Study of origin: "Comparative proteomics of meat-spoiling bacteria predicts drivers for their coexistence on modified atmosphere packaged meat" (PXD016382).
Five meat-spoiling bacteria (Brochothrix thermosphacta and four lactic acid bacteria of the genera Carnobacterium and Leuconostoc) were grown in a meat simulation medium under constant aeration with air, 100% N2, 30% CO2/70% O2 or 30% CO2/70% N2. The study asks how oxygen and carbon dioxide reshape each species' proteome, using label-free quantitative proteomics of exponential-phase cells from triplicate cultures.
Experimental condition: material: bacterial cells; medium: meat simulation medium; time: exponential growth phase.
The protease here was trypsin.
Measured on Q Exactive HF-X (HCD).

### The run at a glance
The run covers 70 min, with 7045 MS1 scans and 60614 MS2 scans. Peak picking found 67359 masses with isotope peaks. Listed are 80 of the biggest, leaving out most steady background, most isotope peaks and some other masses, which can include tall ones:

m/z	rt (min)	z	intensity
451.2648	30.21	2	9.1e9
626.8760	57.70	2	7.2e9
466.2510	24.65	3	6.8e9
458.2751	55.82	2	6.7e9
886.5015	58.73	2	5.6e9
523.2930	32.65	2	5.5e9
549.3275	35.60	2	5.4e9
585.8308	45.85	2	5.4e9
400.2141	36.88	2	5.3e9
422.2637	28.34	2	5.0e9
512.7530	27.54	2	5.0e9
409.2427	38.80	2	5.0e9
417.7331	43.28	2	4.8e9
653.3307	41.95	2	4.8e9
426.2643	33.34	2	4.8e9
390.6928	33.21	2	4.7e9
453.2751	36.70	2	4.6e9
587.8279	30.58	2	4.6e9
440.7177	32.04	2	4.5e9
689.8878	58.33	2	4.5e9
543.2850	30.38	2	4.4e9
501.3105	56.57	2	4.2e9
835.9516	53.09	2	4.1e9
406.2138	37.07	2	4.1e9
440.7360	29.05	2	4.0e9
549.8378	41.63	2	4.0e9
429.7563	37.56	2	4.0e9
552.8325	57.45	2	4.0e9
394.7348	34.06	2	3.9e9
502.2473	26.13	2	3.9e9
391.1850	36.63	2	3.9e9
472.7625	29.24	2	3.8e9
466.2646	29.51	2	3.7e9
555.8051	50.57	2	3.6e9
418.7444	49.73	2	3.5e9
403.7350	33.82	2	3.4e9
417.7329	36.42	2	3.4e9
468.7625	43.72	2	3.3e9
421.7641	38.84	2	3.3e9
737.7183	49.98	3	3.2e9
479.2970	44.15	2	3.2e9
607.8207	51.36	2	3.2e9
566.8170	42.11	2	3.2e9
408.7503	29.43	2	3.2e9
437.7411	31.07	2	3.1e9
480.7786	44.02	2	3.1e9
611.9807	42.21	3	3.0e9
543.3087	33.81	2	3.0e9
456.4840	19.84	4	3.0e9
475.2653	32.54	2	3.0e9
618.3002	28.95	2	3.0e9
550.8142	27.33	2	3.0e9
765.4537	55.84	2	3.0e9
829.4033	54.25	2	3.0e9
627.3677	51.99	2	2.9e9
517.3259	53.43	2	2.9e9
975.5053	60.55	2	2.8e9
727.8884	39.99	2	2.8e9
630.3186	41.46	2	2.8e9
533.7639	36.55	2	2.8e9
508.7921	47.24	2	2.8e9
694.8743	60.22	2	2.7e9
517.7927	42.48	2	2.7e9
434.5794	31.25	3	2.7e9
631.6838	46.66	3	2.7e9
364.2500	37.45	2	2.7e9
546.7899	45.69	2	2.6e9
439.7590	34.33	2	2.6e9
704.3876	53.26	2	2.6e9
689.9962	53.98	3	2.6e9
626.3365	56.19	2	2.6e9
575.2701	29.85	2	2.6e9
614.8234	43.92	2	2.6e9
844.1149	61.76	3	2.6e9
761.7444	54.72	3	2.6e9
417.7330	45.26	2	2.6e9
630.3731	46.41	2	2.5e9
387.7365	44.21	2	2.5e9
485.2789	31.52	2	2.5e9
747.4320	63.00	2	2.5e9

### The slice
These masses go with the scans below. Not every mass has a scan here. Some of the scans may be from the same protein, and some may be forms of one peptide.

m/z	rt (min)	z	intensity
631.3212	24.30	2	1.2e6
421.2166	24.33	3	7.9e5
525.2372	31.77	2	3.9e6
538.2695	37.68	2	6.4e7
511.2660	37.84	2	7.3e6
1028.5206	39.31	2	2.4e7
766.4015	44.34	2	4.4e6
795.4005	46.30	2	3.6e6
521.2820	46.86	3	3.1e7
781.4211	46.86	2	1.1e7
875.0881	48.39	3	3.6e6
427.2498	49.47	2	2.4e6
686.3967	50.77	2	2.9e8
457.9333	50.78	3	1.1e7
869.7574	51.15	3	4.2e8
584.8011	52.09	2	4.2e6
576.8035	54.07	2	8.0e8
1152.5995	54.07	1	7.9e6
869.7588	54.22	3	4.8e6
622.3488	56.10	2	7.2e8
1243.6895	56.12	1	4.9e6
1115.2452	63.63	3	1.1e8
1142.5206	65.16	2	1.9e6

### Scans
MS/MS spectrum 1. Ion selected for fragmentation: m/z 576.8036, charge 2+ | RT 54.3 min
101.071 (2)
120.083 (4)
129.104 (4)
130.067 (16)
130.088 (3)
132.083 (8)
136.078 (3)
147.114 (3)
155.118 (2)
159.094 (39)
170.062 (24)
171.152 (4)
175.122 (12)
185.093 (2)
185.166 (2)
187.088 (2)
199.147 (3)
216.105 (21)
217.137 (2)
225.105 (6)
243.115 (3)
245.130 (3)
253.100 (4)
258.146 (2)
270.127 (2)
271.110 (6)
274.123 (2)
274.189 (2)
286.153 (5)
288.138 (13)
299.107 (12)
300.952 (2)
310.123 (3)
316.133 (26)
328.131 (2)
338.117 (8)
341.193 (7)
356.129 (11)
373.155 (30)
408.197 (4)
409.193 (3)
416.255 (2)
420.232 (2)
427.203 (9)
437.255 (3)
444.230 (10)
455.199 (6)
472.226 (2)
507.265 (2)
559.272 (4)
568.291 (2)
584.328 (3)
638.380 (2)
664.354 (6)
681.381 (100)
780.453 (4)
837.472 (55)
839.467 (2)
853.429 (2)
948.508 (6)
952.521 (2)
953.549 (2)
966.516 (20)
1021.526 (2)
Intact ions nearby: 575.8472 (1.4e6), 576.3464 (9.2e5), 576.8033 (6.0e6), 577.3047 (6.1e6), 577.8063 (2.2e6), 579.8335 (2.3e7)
Fragment annotation:
m/z 175.122: y1 +R
m/z 274.189: y2 +V
m/z 437.255: y3 +Y
m/z 584.328: y4 +F
m/z 681.381: y5 +P
m/z 341.193: y5++
m/z 780.453: y6 +V
m/z 837.472: y7 +G
m/z 966.516: y8 +E
m/z 316.133: b2 +WE
m/z 373.155: b3 +G
m/z 472.226: b4 +V
m/z 420.232: y3-NH3
m/z 664.354: y5-NH3
m/z 948.508: y8-H2O
m/z 288.138: a2
m/z 444.230: a4
m/z 568.291: precursor-NH3++
m/z 217.137: internal PF-CO
m/z 245.130: internal PF
m/z 408.197: internal PFY
m/z 507.265: internal VPFY
m/z 120.083: imm. F
m/z 136.078: imm. Y
m/z 159.094: imm. W
Candidate: WEGVPFYVR
Confidence: 99%
From: a variant or close relative of Glucose-6-phosphate 1-dehydrogenase (zwf, A0A9Q3SY31)

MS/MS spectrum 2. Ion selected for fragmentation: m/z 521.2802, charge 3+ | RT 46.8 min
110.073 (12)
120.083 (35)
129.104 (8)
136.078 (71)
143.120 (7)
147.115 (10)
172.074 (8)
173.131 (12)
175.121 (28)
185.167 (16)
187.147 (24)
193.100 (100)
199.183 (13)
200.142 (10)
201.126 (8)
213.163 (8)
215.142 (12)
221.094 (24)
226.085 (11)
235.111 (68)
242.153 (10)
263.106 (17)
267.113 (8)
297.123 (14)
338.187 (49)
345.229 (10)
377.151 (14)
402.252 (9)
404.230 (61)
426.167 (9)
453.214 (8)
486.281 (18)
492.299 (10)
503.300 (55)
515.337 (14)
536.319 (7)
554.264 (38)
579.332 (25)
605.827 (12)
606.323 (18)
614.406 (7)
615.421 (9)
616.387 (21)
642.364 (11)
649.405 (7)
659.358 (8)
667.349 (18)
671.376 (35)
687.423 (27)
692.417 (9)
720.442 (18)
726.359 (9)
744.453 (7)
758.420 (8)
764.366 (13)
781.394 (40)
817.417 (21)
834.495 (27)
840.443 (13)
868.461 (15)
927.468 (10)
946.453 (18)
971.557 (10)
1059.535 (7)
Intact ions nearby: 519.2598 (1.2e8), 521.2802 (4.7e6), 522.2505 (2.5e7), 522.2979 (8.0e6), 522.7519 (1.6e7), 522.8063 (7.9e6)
Fragment annotation:
m/z 175.121: y1 +R
m/z 404.230: y4 +GTA
m/z 503.300: y5 +V
m/z 616.387: y6 +I
m/z 687.423: y7 +A
m/z 834.495: y8 +F
m/z 971.557: y9 +H
m/z 486.281: y9++
m/z 671.376: y12++ +LQE
m/z 221.094: b2 +GY
m/z 946.453: b8
m/z 1059.535: b9 +I
m/z 605.827: y11-H2O++
m/z 606.323: y11-NH3++
m/z 193.100: a2
m/z 185.167: internal IV-CO
m/z 213.163: internal IV
m/z 242.153: internal LQ
m/z 267.113: internal EH
m/z 110.073: imm. H
m/z 120.083: imm. F
m/z 136.078: imm. Y
Candidate: GYLQEHFAIVGTAR
Confidence: 99%
From: Glucose-6-phosphate 1-dehydrogenase (zwf, A0A9Q3SY31)
Apparently also in the isolation window: DFNITDYR, charge 2, m/z 522.25; its peaks: b2 263.106, y2 338.187, b3 377.151, y3 453.214, y4 554.264, y5 667.349, y6 781.394

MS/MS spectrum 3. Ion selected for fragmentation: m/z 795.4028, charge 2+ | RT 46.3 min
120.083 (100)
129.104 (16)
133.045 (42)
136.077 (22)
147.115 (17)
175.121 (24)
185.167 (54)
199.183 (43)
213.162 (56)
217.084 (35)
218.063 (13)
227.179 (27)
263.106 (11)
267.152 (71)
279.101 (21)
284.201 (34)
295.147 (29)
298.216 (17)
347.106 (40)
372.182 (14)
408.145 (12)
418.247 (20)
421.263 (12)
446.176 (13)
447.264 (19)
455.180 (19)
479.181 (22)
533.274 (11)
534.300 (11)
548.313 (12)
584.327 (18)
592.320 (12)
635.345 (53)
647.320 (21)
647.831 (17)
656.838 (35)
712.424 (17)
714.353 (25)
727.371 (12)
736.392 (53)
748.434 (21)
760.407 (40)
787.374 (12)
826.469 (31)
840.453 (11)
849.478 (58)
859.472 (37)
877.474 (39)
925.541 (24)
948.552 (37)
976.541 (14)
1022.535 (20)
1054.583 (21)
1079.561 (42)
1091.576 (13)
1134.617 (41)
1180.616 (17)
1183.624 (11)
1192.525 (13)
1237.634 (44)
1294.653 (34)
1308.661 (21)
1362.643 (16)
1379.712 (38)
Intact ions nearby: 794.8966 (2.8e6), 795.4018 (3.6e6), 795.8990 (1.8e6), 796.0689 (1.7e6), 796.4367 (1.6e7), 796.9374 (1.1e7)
Fragment annotation:
m/z 175.121: y1 +R
m/z 421.263: y3 +FV
m/z 584.327: y4 +Y
m/z 712.424: y5 +K
m/z 826.469: y6 +N
m/z 925.541: y7 +V
m/z 1054.583: y8 +E
m/z 1183.624: y9 +E
m/z 592.320: y9++
m/z 656.838: y10++ +E
m/z 1294.653: y10-H2O
m/z 647.831: y10-H2O++
m/z 120.083: imm. F
m/z 136.077: imm. Y
Candidate: YNEEEVNKYFVR
Confidence: 90%
From: a variant or close relative of Glucose-6-phosphate 1-dehydrogenase (zwf, A0A9Q3SY31)

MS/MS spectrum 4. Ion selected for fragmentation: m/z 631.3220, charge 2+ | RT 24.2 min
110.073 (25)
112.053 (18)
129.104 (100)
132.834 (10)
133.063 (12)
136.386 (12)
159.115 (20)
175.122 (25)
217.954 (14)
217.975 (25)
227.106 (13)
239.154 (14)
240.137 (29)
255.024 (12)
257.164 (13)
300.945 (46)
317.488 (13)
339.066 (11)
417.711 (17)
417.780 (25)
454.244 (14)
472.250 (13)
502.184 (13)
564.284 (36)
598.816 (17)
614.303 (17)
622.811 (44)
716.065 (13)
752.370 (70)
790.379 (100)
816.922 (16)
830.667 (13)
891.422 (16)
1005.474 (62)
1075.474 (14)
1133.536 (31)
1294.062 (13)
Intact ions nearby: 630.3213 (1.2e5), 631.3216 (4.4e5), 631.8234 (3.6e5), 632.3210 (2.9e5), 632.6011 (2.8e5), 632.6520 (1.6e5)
Fragment annotation:
m/z 175.122: y1 +R
m/z 564.284: y4 +PYE
m/z 790.379: y6 +PE
m/z 891.422: y7 +T
m/z 1005.474: y8 +N
m/z 1133.536: y9 +Q
m/z 257.164: b2 +KQ
m/z 472.250: b4 +NT
m/z 239.154: b2-H2O
m/z 240.137: b2-NH3
m/z 454.244: b4-H2O
m/z 622.811: precursor-NH3++
Candidate: KQNTPEPYER
Confidence: 99%
From: a variant or close relative of Glucose-6-phosphate 1-dehydrogenase (zwf, A0A9Q3SY31)

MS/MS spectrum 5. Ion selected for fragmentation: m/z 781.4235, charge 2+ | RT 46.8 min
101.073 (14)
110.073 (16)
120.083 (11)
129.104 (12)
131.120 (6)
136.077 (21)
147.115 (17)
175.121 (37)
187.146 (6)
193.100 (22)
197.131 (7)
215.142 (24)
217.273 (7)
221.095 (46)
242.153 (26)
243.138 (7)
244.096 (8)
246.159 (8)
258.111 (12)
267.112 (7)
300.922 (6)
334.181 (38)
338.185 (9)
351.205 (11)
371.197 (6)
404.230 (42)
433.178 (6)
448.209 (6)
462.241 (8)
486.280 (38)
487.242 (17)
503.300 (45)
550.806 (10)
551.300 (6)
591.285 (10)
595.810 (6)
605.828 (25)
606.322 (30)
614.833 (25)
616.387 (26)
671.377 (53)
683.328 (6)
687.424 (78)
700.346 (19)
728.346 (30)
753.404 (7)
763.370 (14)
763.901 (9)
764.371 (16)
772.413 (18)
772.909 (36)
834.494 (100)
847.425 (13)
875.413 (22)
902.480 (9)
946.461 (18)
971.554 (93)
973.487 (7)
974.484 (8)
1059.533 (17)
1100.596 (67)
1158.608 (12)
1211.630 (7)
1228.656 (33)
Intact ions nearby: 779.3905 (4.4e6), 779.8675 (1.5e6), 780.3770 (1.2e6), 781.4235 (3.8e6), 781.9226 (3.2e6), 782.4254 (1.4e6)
The same neutral mass as scan 2, at another charge and at about the same time. The peaks in common include scan 2's y4, y5, y6, y7, y8, y9, y9++ and y12++.
Fragment annotation:
m/z 175.121: y1 +R
m/z 246.159: y2 +A
m/z 404.230: y4 +GT
m/z 503.300: y5 +V
m/z 616.387: y6 +I
m/z 687.424: y7 +A
m/z 834.494: y8 +F
m/z 971.554: y9 +H
m/z 486.280: y9++
m/z 1100.596: y10 +E
m/z 550.806: y10++
m/z 1228.656: y11 +Q
m/z 614.833: y11++
m/z 671.377: y12++ +L
m/z 221.095: b2 +GY
m/z 334.181: b3 +L
m/z 462.241: b4 +Q
m/z 591.285: b5 +E
m/z 728.346: b6 +H
m/z 875.413: b7 +F
m/z 946.461: b8 +A
m/z 1059.533: b9 +I
m/z 1158.608: b10 +V
m/z 1211.630: y11-NH3
m/z 605.828: y11-H2O++
m/z 606.322: y11-NH3++
m/z 193.100: a2
m/z 700.346: a6
m/z 847.425: a7
m/z 772.413: precursor-H2O++
m/z 772.909: precursor-NH3++
m/z 242.153: internal LQ
m/z 258.111: internal QE
m/z 267.112: internal EH
m/z 371.197: internal LQE
m/z 101.073: imm. Q
m/z 110.073: imm. H
m/z 120.083: imm. F
m/z 136.077: imm. Y
Candidate: GYLQEHFAIVGTAR
Confidence: 99%
From: Glucose-6-phosphate 1-dehydrogenase (zwf, A0A9Q3SY31)

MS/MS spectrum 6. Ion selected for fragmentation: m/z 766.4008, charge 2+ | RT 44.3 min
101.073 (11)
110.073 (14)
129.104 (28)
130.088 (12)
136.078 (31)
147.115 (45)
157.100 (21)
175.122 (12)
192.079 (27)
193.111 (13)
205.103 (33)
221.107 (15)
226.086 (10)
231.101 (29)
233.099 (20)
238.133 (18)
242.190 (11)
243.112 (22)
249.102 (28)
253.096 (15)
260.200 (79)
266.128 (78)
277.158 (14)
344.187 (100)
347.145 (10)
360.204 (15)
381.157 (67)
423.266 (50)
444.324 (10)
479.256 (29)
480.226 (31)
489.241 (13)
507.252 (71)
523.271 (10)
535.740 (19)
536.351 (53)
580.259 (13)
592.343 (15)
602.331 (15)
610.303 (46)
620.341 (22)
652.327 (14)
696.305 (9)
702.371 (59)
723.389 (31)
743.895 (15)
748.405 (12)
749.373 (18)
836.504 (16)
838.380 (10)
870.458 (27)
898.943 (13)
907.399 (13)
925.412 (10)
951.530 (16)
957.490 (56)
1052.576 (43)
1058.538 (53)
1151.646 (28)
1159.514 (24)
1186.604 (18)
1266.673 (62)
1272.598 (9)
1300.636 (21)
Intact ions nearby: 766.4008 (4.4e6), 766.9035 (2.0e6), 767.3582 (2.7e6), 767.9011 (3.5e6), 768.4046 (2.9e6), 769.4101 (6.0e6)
Fragment annotation:
m/z 147.115: y1 +K
m/z 260.200: y2 +L
m/z 444.324: y4 +AI
m/z 836.504: y8
m/z 951.530: y9 +D
m/z 1052.576: y10 +T
m/z 1151.646: y11 +V
m/z 1266.673: y12 +D
m/z 702.371: y13++ +H
m/z 266.128: b2 +[Carbamidomethyl]-AH
m/z 381.157: b3 +D
m/z 480.226: b4 +V
m/z 696.305: b6 +TD
m/z 838.380: b8 +AA
m/z 925.412: b9 +S
m/z 1159.514: b11 +YA
m/z 580.259: b11++
m/z 1272.598: b12 +I
m/z 129.104: y1-H2O
m/z 130.088: y1-NH3
m/z 242.190: y2-H2O
m/z 907.399: b9-H2O
m/z 535.740: b10-H2O++
m/z 101.073: a1
m/z 238.133: a2
m/z 253.096: internal HD
m/z 110.073: imm. H
m/z 136.078: imm. Y
Candidate: [Carbamidomethyl]-AHDVTDAASYAILK
Confidence: 40%
Not ruled out: AH[Carbamidomethyl]DVTDAASYAILK, probability 40%; something unlisted, probability 20%
From: Glucose-6-phosphate 1-dehydrogenase (zwf, A0A9Q3SY31), if the peptide is right

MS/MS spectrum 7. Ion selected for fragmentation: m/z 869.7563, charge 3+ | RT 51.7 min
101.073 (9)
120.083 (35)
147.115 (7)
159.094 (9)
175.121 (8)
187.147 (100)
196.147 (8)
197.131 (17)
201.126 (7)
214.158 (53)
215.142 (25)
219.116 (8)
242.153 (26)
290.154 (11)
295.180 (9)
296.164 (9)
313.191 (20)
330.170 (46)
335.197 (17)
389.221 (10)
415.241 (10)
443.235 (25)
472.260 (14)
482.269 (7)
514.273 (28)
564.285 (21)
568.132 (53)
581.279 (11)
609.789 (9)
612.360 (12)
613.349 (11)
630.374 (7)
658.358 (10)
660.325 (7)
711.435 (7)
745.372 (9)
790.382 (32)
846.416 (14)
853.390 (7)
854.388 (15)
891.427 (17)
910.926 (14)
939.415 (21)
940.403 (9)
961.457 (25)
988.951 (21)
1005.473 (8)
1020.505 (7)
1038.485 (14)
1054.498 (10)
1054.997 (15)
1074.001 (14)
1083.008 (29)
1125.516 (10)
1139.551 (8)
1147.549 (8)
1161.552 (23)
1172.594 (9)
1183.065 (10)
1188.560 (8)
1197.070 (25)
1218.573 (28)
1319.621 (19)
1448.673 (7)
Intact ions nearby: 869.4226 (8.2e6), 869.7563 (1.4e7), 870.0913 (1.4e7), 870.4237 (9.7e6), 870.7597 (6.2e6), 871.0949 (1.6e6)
Relative to scan 4, the neutral mass is about 1345.62 Da heavier. The peaks in common include that scan's y1, y4, y6, y7 and y8.
Fragment annotation:
m/z 175.121: y1 +R
m/z 564.285: y4 +PYE
m/z 790.382: y6 +PE
m/z 891.427: y7 +T
m/z 1005.473: y8 +N
m/z 854.388: y14++
m/z 910.926: y15++ +I
m/z 961.457: y16++ +T
m/z 1054.498: y17++ +W
m/z 1083.008: y18++ +G
m/z 1139.551: y19++ +L
m/z 1197.070: y20++ +D
m/z 215.142: b2 +TI
m/z 330.170: b3 +D
m/z 1074.001: y18-H2O++
m/z 1188.560: y20-NH3++
m/z 197.131: b2-H2O
m/z 482.269: b5-H2O
m/z 187.147: a2
m/z 101.073: imm. Q
m/z 159.094: imm. W
m/z 1054.997: y17++ isotope
Candidate: TIDLGWTISDEDKQNTPEPYER
Confidence: 99%
From: a variant or close relative of Glucose-6-phosphate 1-dehydrogenase (zwf, A0A9Q3SY31)
Apparently also in the isolation window: QIAFAVVGDGEAETGPSMTSWHSTK, charge 3, m/z 869.42; its peaks: y1 147.115, b2 242.153, b3 313.191, y3 335.197, y4 472.260, b6 630.374, y6 745.372, y7 846.416, y10 1161.552, y11 1218.573, y12 1319.621, y13 1448.673

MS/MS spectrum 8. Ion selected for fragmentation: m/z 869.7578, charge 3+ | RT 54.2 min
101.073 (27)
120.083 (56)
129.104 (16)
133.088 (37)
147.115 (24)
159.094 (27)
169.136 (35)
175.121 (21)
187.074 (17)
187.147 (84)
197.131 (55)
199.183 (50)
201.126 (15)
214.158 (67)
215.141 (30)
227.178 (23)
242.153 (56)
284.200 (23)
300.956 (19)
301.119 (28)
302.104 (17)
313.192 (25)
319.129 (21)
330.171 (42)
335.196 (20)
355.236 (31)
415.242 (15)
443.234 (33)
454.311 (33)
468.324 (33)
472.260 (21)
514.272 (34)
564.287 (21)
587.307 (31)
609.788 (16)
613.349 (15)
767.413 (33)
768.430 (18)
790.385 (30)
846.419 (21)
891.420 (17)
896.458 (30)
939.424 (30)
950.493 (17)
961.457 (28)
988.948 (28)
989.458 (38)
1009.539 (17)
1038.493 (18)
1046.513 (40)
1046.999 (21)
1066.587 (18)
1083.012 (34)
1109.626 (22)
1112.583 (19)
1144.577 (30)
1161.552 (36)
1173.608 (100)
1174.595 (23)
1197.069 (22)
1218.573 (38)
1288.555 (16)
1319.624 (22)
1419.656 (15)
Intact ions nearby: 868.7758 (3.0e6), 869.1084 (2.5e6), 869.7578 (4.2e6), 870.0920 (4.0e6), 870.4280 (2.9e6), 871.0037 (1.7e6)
Same precursor as scan 7, but 3 min later. The peaks in common include scan 7's b2, b3, y1, y4, y6, y16++, y18++ and y20++.
Fragment annotation:
m/z 175.121: y1 +R
m/z 564.287: y4 +PYE
m/z 790.385: y6 +PE
m/z 961.457: y16++
m/z 1083.012: y18++ +GW
m/z 1197.069: y20++ +DL
m/z 215.141: b2 +TI
m/z 330.171: b3 +D
m/z 197.131: b2-H2O
m/z 187.147: a2
m/z 101.073: imm. Q
m/z 159.094: imm. W
Candidate: TIDLGWTISDEDKQNTPEPYER
Confidence: 90%
From: a variant or close relative of Glucose-6-phosphate 1-dehydrogenase (zwf, A0A9Q3SY31)
Apparently also in the isolation window: QIAFAVVGDGEAETGPSMTSWHSTK, charge 3, m/z 869.41; its peaks: y1 147.115, b2 242.153, b3 313.192, y3 335.196, y4 472.260, y7 846.419, y10 1161.552, y11 1218.573, y12 1319.624

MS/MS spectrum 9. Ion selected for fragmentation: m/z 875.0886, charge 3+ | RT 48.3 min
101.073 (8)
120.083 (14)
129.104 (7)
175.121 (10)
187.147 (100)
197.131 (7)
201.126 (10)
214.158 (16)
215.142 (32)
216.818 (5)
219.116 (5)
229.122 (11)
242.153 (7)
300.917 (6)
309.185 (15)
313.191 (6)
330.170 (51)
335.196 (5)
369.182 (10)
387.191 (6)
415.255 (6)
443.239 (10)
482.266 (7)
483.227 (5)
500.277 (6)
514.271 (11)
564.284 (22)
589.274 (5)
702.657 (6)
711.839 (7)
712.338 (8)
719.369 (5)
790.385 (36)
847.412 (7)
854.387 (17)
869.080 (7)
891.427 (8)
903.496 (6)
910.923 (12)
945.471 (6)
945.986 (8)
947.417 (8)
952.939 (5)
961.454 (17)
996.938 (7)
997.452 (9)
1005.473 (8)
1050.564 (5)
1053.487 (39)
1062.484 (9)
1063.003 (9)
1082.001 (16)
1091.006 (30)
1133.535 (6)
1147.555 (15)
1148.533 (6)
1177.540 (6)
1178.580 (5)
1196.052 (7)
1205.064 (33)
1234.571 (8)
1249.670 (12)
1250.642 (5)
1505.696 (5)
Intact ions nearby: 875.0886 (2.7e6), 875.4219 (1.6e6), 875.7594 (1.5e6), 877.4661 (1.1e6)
Against scan 8, the neutral mass is about 15.99 Da heavier. Recurring here: scan 8's b2, b3, y1, y4, y6 and y16++. Moved by the same mass, divided by the ion's charge: that scan's y18++ to 1091.006, y20++ to 1205.064.
Fragment annotation:
m/z 175.121: y1 +R
m/z 564.284: y4 +PYE
m/z 790.385: y6 +PE
m/z 891.427: y7 +T
m/z 1005.473: y8 +N
m/z 1133.535: y9 +Q
m/z 1505.696: y12 +EDK
m/z 854.387: y14++ +SD
m/z 910.923: y15++ +I
m/z 961.454: y16++ +T
m/z 1062.484: y17++ +W[Oxidation]
m/z 1091.006: y18++ +G
m/z 1147.555: y19++ +L
m/z 1205.064: y20++ +D
m/z 215.142: b2 +TI
m/z 330.170: b3 +D
m/z 500.277: b5 +LG
m/z 952.939: y16-NH3++
m/z 1053.487: y17-H2O++
m/z 1082.001: y18-H2O++
m/z 1196.052: y20-H2O++
m/z 197.131: b2-H2O
m/z 482.266: b5-H2O
m/z 187.147: a2
m/z 869.080: precursor-H2O+++
m/z 201.126: internal IS
m/z 229.122: internal ID
m/z 101.073: imm. Q
Candidate: TIDLGW[Oxidation]TISDEDKQNTPEPYER
Confidence: 90%
From: a variant or close relative of Glucose-6-phosphate 1-dehydrogenase (zwf, A0A9Q3SY31)

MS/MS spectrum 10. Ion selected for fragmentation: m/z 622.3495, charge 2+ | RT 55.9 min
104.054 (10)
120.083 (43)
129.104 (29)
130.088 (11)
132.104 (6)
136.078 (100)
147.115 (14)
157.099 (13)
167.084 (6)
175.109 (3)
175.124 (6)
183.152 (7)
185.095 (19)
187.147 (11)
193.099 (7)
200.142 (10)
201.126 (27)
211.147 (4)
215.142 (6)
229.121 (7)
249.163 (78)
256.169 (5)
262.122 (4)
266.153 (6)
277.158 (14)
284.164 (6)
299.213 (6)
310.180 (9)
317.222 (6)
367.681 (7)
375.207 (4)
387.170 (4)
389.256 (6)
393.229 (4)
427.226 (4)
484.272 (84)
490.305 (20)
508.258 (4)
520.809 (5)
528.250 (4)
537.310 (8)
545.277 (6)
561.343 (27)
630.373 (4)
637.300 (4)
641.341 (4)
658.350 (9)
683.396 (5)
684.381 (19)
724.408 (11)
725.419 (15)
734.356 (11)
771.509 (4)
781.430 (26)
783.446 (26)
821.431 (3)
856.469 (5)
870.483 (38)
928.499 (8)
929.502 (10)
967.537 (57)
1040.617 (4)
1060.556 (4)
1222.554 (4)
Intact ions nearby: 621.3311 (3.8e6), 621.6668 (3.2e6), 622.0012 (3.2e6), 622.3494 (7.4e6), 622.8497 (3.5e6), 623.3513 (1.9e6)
Fragment annotation:
m/z 147.115: y1 +K
m/z 310.180: y2 +Y
m/z 537.310: y4 +NL
m/z 684.381: y5 +F
m/z 783.446: y6 +V
m/z 870.483: y7 +S
m/z 967.537: y8 +P
m/z 484.272: y8++
m/z 277.158: b2 +LY
m/z 821.431: b7
m/z 129.104: y1-H2O
m/z 130.088: y1-NH3
m/z 249.163: a2
m/z 157.099: internal PS-CO
m/z 167.084: internal PS-H2O
m/z 185.095: internal PS
m/z 262.122: internal FN
m/z 266.153: internal PSV-H2O
m/z 284.164: internal PSV
m/z 375.207: internal FNL
m/z 545.277: internal PSVFN
m/z 120.083: imm. F
m/z 136.078: imm. Y
Candidate: LYPSVFNLYK
Confidence: 99%
From: Glucose-6-phosphate 1-dehydrogenase (zwf, A0A9Q3SY31)

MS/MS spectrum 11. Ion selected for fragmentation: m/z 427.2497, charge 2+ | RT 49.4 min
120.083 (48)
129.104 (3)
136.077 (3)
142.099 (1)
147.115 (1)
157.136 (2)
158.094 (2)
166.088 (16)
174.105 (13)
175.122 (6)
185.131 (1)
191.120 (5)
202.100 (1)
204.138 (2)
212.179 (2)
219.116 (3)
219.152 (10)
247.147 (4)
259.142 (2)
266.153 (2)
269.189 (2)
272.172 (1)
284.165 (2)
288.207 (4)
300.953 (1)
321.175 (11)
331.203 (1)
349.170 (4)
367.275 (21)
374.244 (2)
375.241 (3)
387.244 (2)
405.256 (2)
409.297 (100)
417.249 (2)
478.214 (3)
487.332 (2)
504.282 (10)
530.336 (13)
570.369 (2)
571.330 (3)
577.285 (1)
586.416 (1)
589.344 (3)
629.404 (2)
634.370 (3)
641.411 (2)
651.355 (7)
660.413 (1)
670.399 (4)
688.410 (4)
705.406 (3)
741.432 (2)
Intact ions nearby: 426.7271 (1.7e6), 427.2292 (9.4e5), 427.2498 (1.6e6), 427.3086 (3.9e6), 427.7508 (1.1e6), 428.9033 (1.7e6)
Fragment annotation: none made
Candidate: not identified

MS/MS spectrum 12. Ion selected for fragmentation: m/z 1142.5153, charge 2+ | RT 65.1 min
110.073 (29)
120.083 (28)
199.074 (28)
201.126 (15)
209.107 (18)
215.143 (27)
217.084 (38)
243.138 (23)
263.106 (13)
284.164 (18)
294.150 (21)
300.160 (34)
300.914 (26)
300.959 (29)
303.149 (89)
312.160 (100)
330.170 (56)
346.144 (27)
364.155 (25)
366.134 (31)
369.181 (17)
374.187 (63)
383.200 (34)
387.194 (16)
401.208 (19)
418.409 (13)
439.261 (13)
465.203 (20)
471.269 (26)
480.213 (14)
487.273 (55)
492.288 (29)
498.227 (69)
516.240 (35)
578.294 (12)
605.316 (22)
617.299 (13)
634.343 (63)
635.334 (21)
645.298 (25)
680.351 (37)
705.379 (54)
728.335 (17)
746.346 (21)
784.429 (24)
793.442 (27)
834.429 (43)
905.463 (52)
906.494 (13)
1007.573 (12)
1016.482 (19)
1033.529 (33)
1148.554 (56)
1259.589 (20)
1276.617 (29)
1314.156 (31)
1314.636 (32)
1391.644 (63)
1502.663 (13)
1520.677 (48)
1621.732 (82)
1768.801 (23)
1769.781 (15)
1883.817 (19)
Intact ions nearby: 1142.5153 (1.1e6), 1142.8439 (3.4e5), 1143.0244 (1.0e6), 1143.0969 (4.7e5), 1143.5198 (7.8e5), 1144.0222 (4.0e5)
Fragment annotation:
m/z 303.149: y2 +HF
m/z 374.187: y3 +A
m/z 487.273: y4 +I
m/z 634.343: y5 +F
m/z 705.379: y6 +A
m/z 834.429: y7 +E
m/z 905.463: y8 +A
m/z 1033.529: y9 +Q
m/z 1148.554: y10 +D
m/z 1276.617: y11 +Q
m/z 1391.644: y12 +D
m/z 1520.677: y13 +E
m/z 1621.732: y14 +T
m/z 1768.801: y15 +F
m/z 1883.817: y16 +D
m/z 217.084: b2 +ES
m/z 330.170: b3 +I
m/z 401.208: b4 +A
m/z 516.240: b5 +D
m/z 1259.589: y11-NH3
m/z 1502.663: y13-H2O
m/z 199.074: b2-H2O
m/z 312.160: b3-H2O
m/z 383.200: b4-H2O
m/z 498.227: b5-H2O
m/z 645.298: b6-H2O
m/z 746.346: b7-H2O
m/z 201.126: internal SI
m/z 209.107: internal AH
m/z 263.106: internal DF
m/z 300.160: internal IAD
m/z 346.144: internal DFT-H2O
m/z 364.155: internal DFT
m/z 387.194: internal SIAD
m/z 110.073: imm. H
m/z 120.083: imm. F
Candidate: ESIADFTEDQDQAEAFIAHF
Confidence: 99%
From: Glucose-6-phosphate 1-dehydrogenase (zwf, A0A9Q3SY31)

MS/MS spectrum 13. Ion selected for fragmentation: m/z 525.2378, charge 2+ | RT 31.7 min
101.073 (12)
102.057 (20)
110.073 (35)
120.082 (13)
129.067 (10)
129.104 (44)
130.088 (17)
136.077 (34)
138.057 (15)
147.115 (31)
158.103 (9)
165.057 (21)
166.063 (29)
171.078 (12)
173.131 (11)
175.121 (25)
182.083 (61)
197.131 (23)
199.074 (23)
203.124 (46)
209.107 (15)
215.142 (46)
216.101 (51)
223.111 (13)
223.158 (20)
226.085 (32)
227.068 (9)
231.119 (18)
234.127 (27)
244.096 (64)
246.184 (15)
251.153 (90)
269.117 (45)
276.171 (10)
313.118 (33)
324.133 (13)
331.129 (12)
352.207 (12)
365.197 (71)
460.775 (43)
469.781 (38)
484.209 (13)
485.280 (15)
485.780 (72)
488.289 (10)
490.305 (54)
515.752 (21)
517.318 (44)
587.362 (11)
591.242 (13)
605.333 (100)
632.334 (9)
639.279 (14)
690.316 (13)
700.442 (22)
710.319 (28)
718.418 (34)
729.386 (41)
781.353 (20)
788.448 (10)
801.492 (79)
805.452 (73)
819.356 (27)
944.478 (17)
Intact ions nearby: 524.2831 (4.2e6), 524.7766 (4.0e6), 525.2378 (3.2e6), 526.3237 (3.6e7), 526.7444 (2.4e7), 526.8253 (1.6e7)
Fragment annotation:
m/z 182.083: y1 +Y
m/z 269.117: y2 +S
m/z 209.107: b2 +AH
m/z 324.133: b3 +D
m/z 639.279: b6 +VTD
m/z 710.319: b7 +A
m/z 781.353: b8 +A
m/z 110.073: imm. H
m/z 136.077: imm. Y
Candidate: AHDVTDAASY
Confidence: 85%
Not ruled out: something unlisted, probability 15%
From: Glucose-6-phosphate 1-dehydrogenase (zwf, A0A9Q3SY31)

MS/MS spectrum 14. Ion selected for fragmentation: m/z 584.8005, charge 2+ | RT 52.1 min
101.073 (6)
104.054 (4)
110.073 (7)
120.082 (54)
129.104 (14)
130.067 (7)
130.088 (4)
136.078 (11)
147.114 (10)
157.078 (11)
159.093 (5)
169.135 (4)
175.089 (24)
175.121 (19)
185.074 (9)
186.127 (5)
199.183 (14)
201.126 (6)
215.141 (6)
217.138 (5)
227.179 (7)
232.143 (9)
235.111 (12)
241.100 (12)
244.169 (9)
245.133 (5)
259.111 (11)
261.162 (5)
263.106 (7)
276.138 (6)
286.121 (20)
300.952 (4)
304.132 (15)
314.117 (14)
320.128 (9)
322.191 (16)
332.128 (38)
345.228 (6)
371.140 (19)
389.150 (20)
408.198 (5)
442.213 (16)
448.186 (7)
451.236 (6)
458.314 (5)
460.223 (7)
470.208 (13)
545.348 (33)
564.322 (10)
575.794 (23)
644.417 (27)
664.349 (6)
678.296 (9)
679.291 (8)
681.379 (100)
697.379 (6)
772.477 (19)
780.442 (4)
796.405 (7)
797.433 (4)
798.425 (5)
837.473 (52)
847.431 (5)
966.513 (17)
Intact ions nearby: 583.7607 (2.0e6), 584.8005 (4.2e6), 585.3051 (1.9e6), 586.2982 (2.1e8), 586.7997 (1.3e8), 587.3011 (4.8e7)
Against scan 1, the neutral mass is about 15.99 Da heavier. Recurring here: scan 1's y1, y5, y7 and y8. Moved by the same mass: that scan's b2 to 332.128, b3 to 389.150.
Fragment annotation:
m/z 175.121: y1 +R
m/z 681.379: y5
m/z 837.473: y7 +GV
m/z 966.513: y8 +E
m/z 332.128: b2 +W[Oxidation]E
m/z 389.150: b3 +G
m/z 664.349: y5-NH3
m/z 314.117: b2-H2O
m/z 371.140: b3-H2O
m/z 470.208: b4-H2O
m/z 175.089: a1
m/z 304.132: a2
m/z 575.794: precursor-H2O++
m/z 217.138: internal PF-CO
m/z 245.133: internal PF
m/z 408.198: internal PFY
m/z 120.082: imm. F
m/z 136.078: imm. Y
m/z 159.093: imm. W
Candidate: W[Oxidation]EGVPFYVR
Confidence: 90%
From: a variant or close relative of Glucose-6-phosphate 1-dehydrogenase (zwf, A0A9Q3SY31)

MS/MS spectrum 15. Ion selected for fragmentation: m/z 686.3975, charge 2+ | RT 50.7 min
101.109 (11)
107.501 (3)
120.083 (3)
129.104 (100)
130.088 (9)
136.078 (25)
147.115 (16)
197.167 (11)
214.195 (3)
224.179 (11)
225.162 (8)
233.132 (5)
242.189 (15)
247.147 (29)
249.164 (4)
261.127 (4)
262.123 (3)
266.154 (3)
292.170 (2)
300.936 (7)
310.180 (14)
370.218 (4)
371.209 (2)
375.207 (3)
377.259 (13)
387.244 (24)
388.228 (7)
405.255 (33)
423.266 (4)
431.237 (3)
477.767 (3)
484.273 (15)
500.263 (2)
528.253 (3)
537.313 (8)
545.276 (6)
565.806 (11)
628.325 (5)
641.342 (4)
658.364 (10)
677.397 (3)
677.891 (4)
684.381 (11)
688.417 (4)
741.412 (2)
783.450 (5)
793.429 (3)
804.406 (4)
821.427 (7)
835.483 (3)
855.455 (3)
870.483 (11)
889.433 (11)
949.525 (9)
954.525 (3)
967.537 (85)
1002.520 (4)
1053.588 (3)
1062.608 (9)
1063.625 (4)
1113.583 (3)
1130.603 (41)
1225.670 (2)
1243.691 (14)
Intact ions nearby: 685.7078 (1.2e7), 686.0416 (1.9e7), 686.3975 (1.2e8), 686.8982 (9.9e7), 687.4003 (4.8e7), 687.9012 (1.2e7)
Compared with scan 10, the neutral mass is about 128.10 Da heavier. The peaks in common include that scan's y1, y2, y4, y5, y6, y7, y8 and y8++. Moved by the same mass: scan 10's b2 to 405.255 (b3 here), b7 to 949.525 (b8 here).
Fragment annotation:
m/z 147.115: y1 +K
m/z 310.180: y2 +Y
m/z 423.266: y3 +L
m/z 537.313: y4 +N
m/z 684.381: y5 +F
m/z 783.450: y6 +V
m/z 870.483: y7 +S
m/z 967.537: y8 +P
m/z 484.273: y8++
m/z 1130.603: y9 +Y
m/z 565.806: y9++
m/z 1243.691: y10 +L
m/z 242.189: b2 +KL
m/z 405.255: b3 +Y
m/z 688.417: b6 +PSV
m/z 835.483: b7 +F
m/z 949.525: b8 +N
m/z 1062.608: b9 +L
m/z 1225.670: b10 +Y
m/z 129.104: y1-H2O
m/z 130.088: y1-NH3
m/z 292.170: y2-H2O
m/z 1113.583: y9-NH3
m/z 224.179: b2-H2O
m/z 225.162: b2-NH3
m/z 387.244: b3-H2O
m/z 388.228: b3-NH3
m/z 101.109: a1
m/z 214.195: a2
m/z 377.259: a3
m/z 677.397: precursor-H2O++
m/z 233.132: internal YP-CO
m/z 247.147: internal VF
m/z 261.127: internal YP
m/z 262.123: internal FN
m/z 375.207: internal FNL
m/z 431.237: internal PSVF
m/z 545.276: internal PSVFN
m/z 658.364: internal PSVFNL
m/z 120.083: imm. F
m/z 136.078: imm. Y
Candidate: KLYPSVFNLYK
Confidence: 99%
From: Glucose-6-phosphate 1-dehydrogenase (zwf, A0A9Q3SY31)
Apparently also in the isolation window: RASANQINVVLPYYGYAR, charge 3, m/z 685.70; its peaks: b5 500.263, b6 628.325, b7 741.412, b8 855.455, y7 889.433, b9 954.525, y8 1002.520, b10 1053.588

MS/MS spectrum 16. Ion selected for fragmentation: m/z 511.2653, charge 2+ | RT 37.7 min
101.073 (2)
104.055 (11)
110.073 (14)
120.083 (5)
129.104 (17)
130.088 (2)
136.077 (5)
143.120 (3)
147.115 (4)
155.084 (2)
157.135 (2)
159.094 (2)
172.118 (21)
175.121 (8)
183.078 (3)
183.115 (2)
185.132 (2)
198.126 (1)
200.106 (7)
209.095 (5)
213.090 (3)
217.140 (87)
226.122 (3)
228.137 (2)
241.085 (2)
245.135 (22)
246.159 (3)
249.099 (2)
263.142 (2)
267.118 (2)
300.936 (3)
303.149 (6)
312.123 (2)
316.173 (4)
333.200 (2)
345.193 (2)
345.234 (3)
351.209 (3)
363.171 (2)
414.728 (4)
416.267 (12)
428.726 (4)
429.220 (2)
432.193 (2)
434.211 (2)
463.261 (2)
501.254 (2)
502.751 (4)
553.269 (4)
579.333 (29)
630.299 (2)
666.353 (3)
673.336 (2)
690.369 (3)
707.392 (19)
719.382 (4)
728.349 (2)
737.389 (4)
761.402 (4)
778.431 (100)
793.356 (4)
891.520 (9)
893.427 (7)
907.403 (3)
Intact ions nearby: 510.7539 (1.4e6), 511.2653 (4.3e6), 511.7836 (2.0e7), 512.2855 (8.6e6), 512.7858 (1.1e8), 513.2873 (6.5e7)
Fragment annotation:
m/z 303.149: y2 +HF
m/z 432.193: y3 +E
m/z 673.336: y5 +LQ
m/z 893.427: y7 +GY
m/z 719.382: b6
m/z 428.726: b7++ +H
m/z 502.751: precursor-NH3++
m/z 101.073: imm. Q
m/z 110.073: imm. H
m/z 120.083: imm. F
m/z 136.077: imm. Y
Candidate: KGYLQEHF
Confidence: 70%
Not ruled out: something unlisted, probability 30%
From: Glucose-6-phosphate 1-dehydrogenase (zwf, A0A9Q3SY31), if the peptide is right

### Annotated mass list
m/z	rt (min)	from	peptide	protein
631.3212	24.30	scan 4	KQNTPEPYER	a variant or close relative of zwf
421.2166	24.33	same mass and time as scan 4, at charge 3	KQNTPEPYER	a variant or close relative of zwf
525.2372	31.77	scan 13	AHDVTDAASY	zwf
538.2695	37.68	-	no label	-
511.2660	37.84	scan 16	KGYLQEHF (uncertain)	zwf, if the peptide is right
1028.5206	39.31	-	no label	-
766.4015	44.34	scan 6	[Carbamidomethyl]-AHDVTDAASYAILK (only a guess)	zwf, if the peptide is right
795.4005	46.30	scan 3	YNEEEVNKYFVR	a variant or close relative of zwf
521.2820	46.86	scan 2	GYLQEHFAIVGTAR	zwf
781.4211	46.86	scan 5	GYLQEHFAIVGTAR	zwf
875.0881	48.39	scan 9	TIDLGW[Oxidation]TISDEDKQNTPEPYER	a variant or close relative of zwf
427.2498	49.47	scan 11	no label	-
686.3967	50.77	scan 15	KLYPSVFNLYK	zwf
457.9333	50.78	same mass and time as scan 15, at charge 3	KLYPSVFNLYK	zwf
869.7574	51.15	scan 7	TIDLGWTISDEDKQNTPEPYER	a variant or close relative of zwf
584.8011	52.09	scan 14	W[Oxidation]EGVPFYVR	a variant or close relative of zwf
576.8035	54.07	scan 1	WEGVPFYVR	a variant or close relative of zwf
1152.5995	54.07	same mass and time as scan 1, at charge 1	WEGVPFYVR	a variant or close relative of zwf
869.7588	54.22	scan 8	TIDLGWTISDEDKQNTPEPYER	a variant or close relative of zwf
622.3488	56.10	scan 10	LYPSVFNLYK	zwf
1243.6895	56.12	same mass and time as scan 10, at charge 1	LYPSVFNLYK	zwf
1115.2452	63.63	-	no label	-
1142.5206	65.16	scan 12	ESIADFTEDQDQAEAFIAHF	zwf

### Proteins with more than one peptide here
- Scans 1, 2, 3, 4, 5, 7, 8, 9, 10, 12, 13, 14 and 15: 9 peptides of Glucose-6-phosphate 1-dehydrogenase (zwf, A0A9Q3SY31) or of its close relatives. Scans 6 and 16 may belong here too.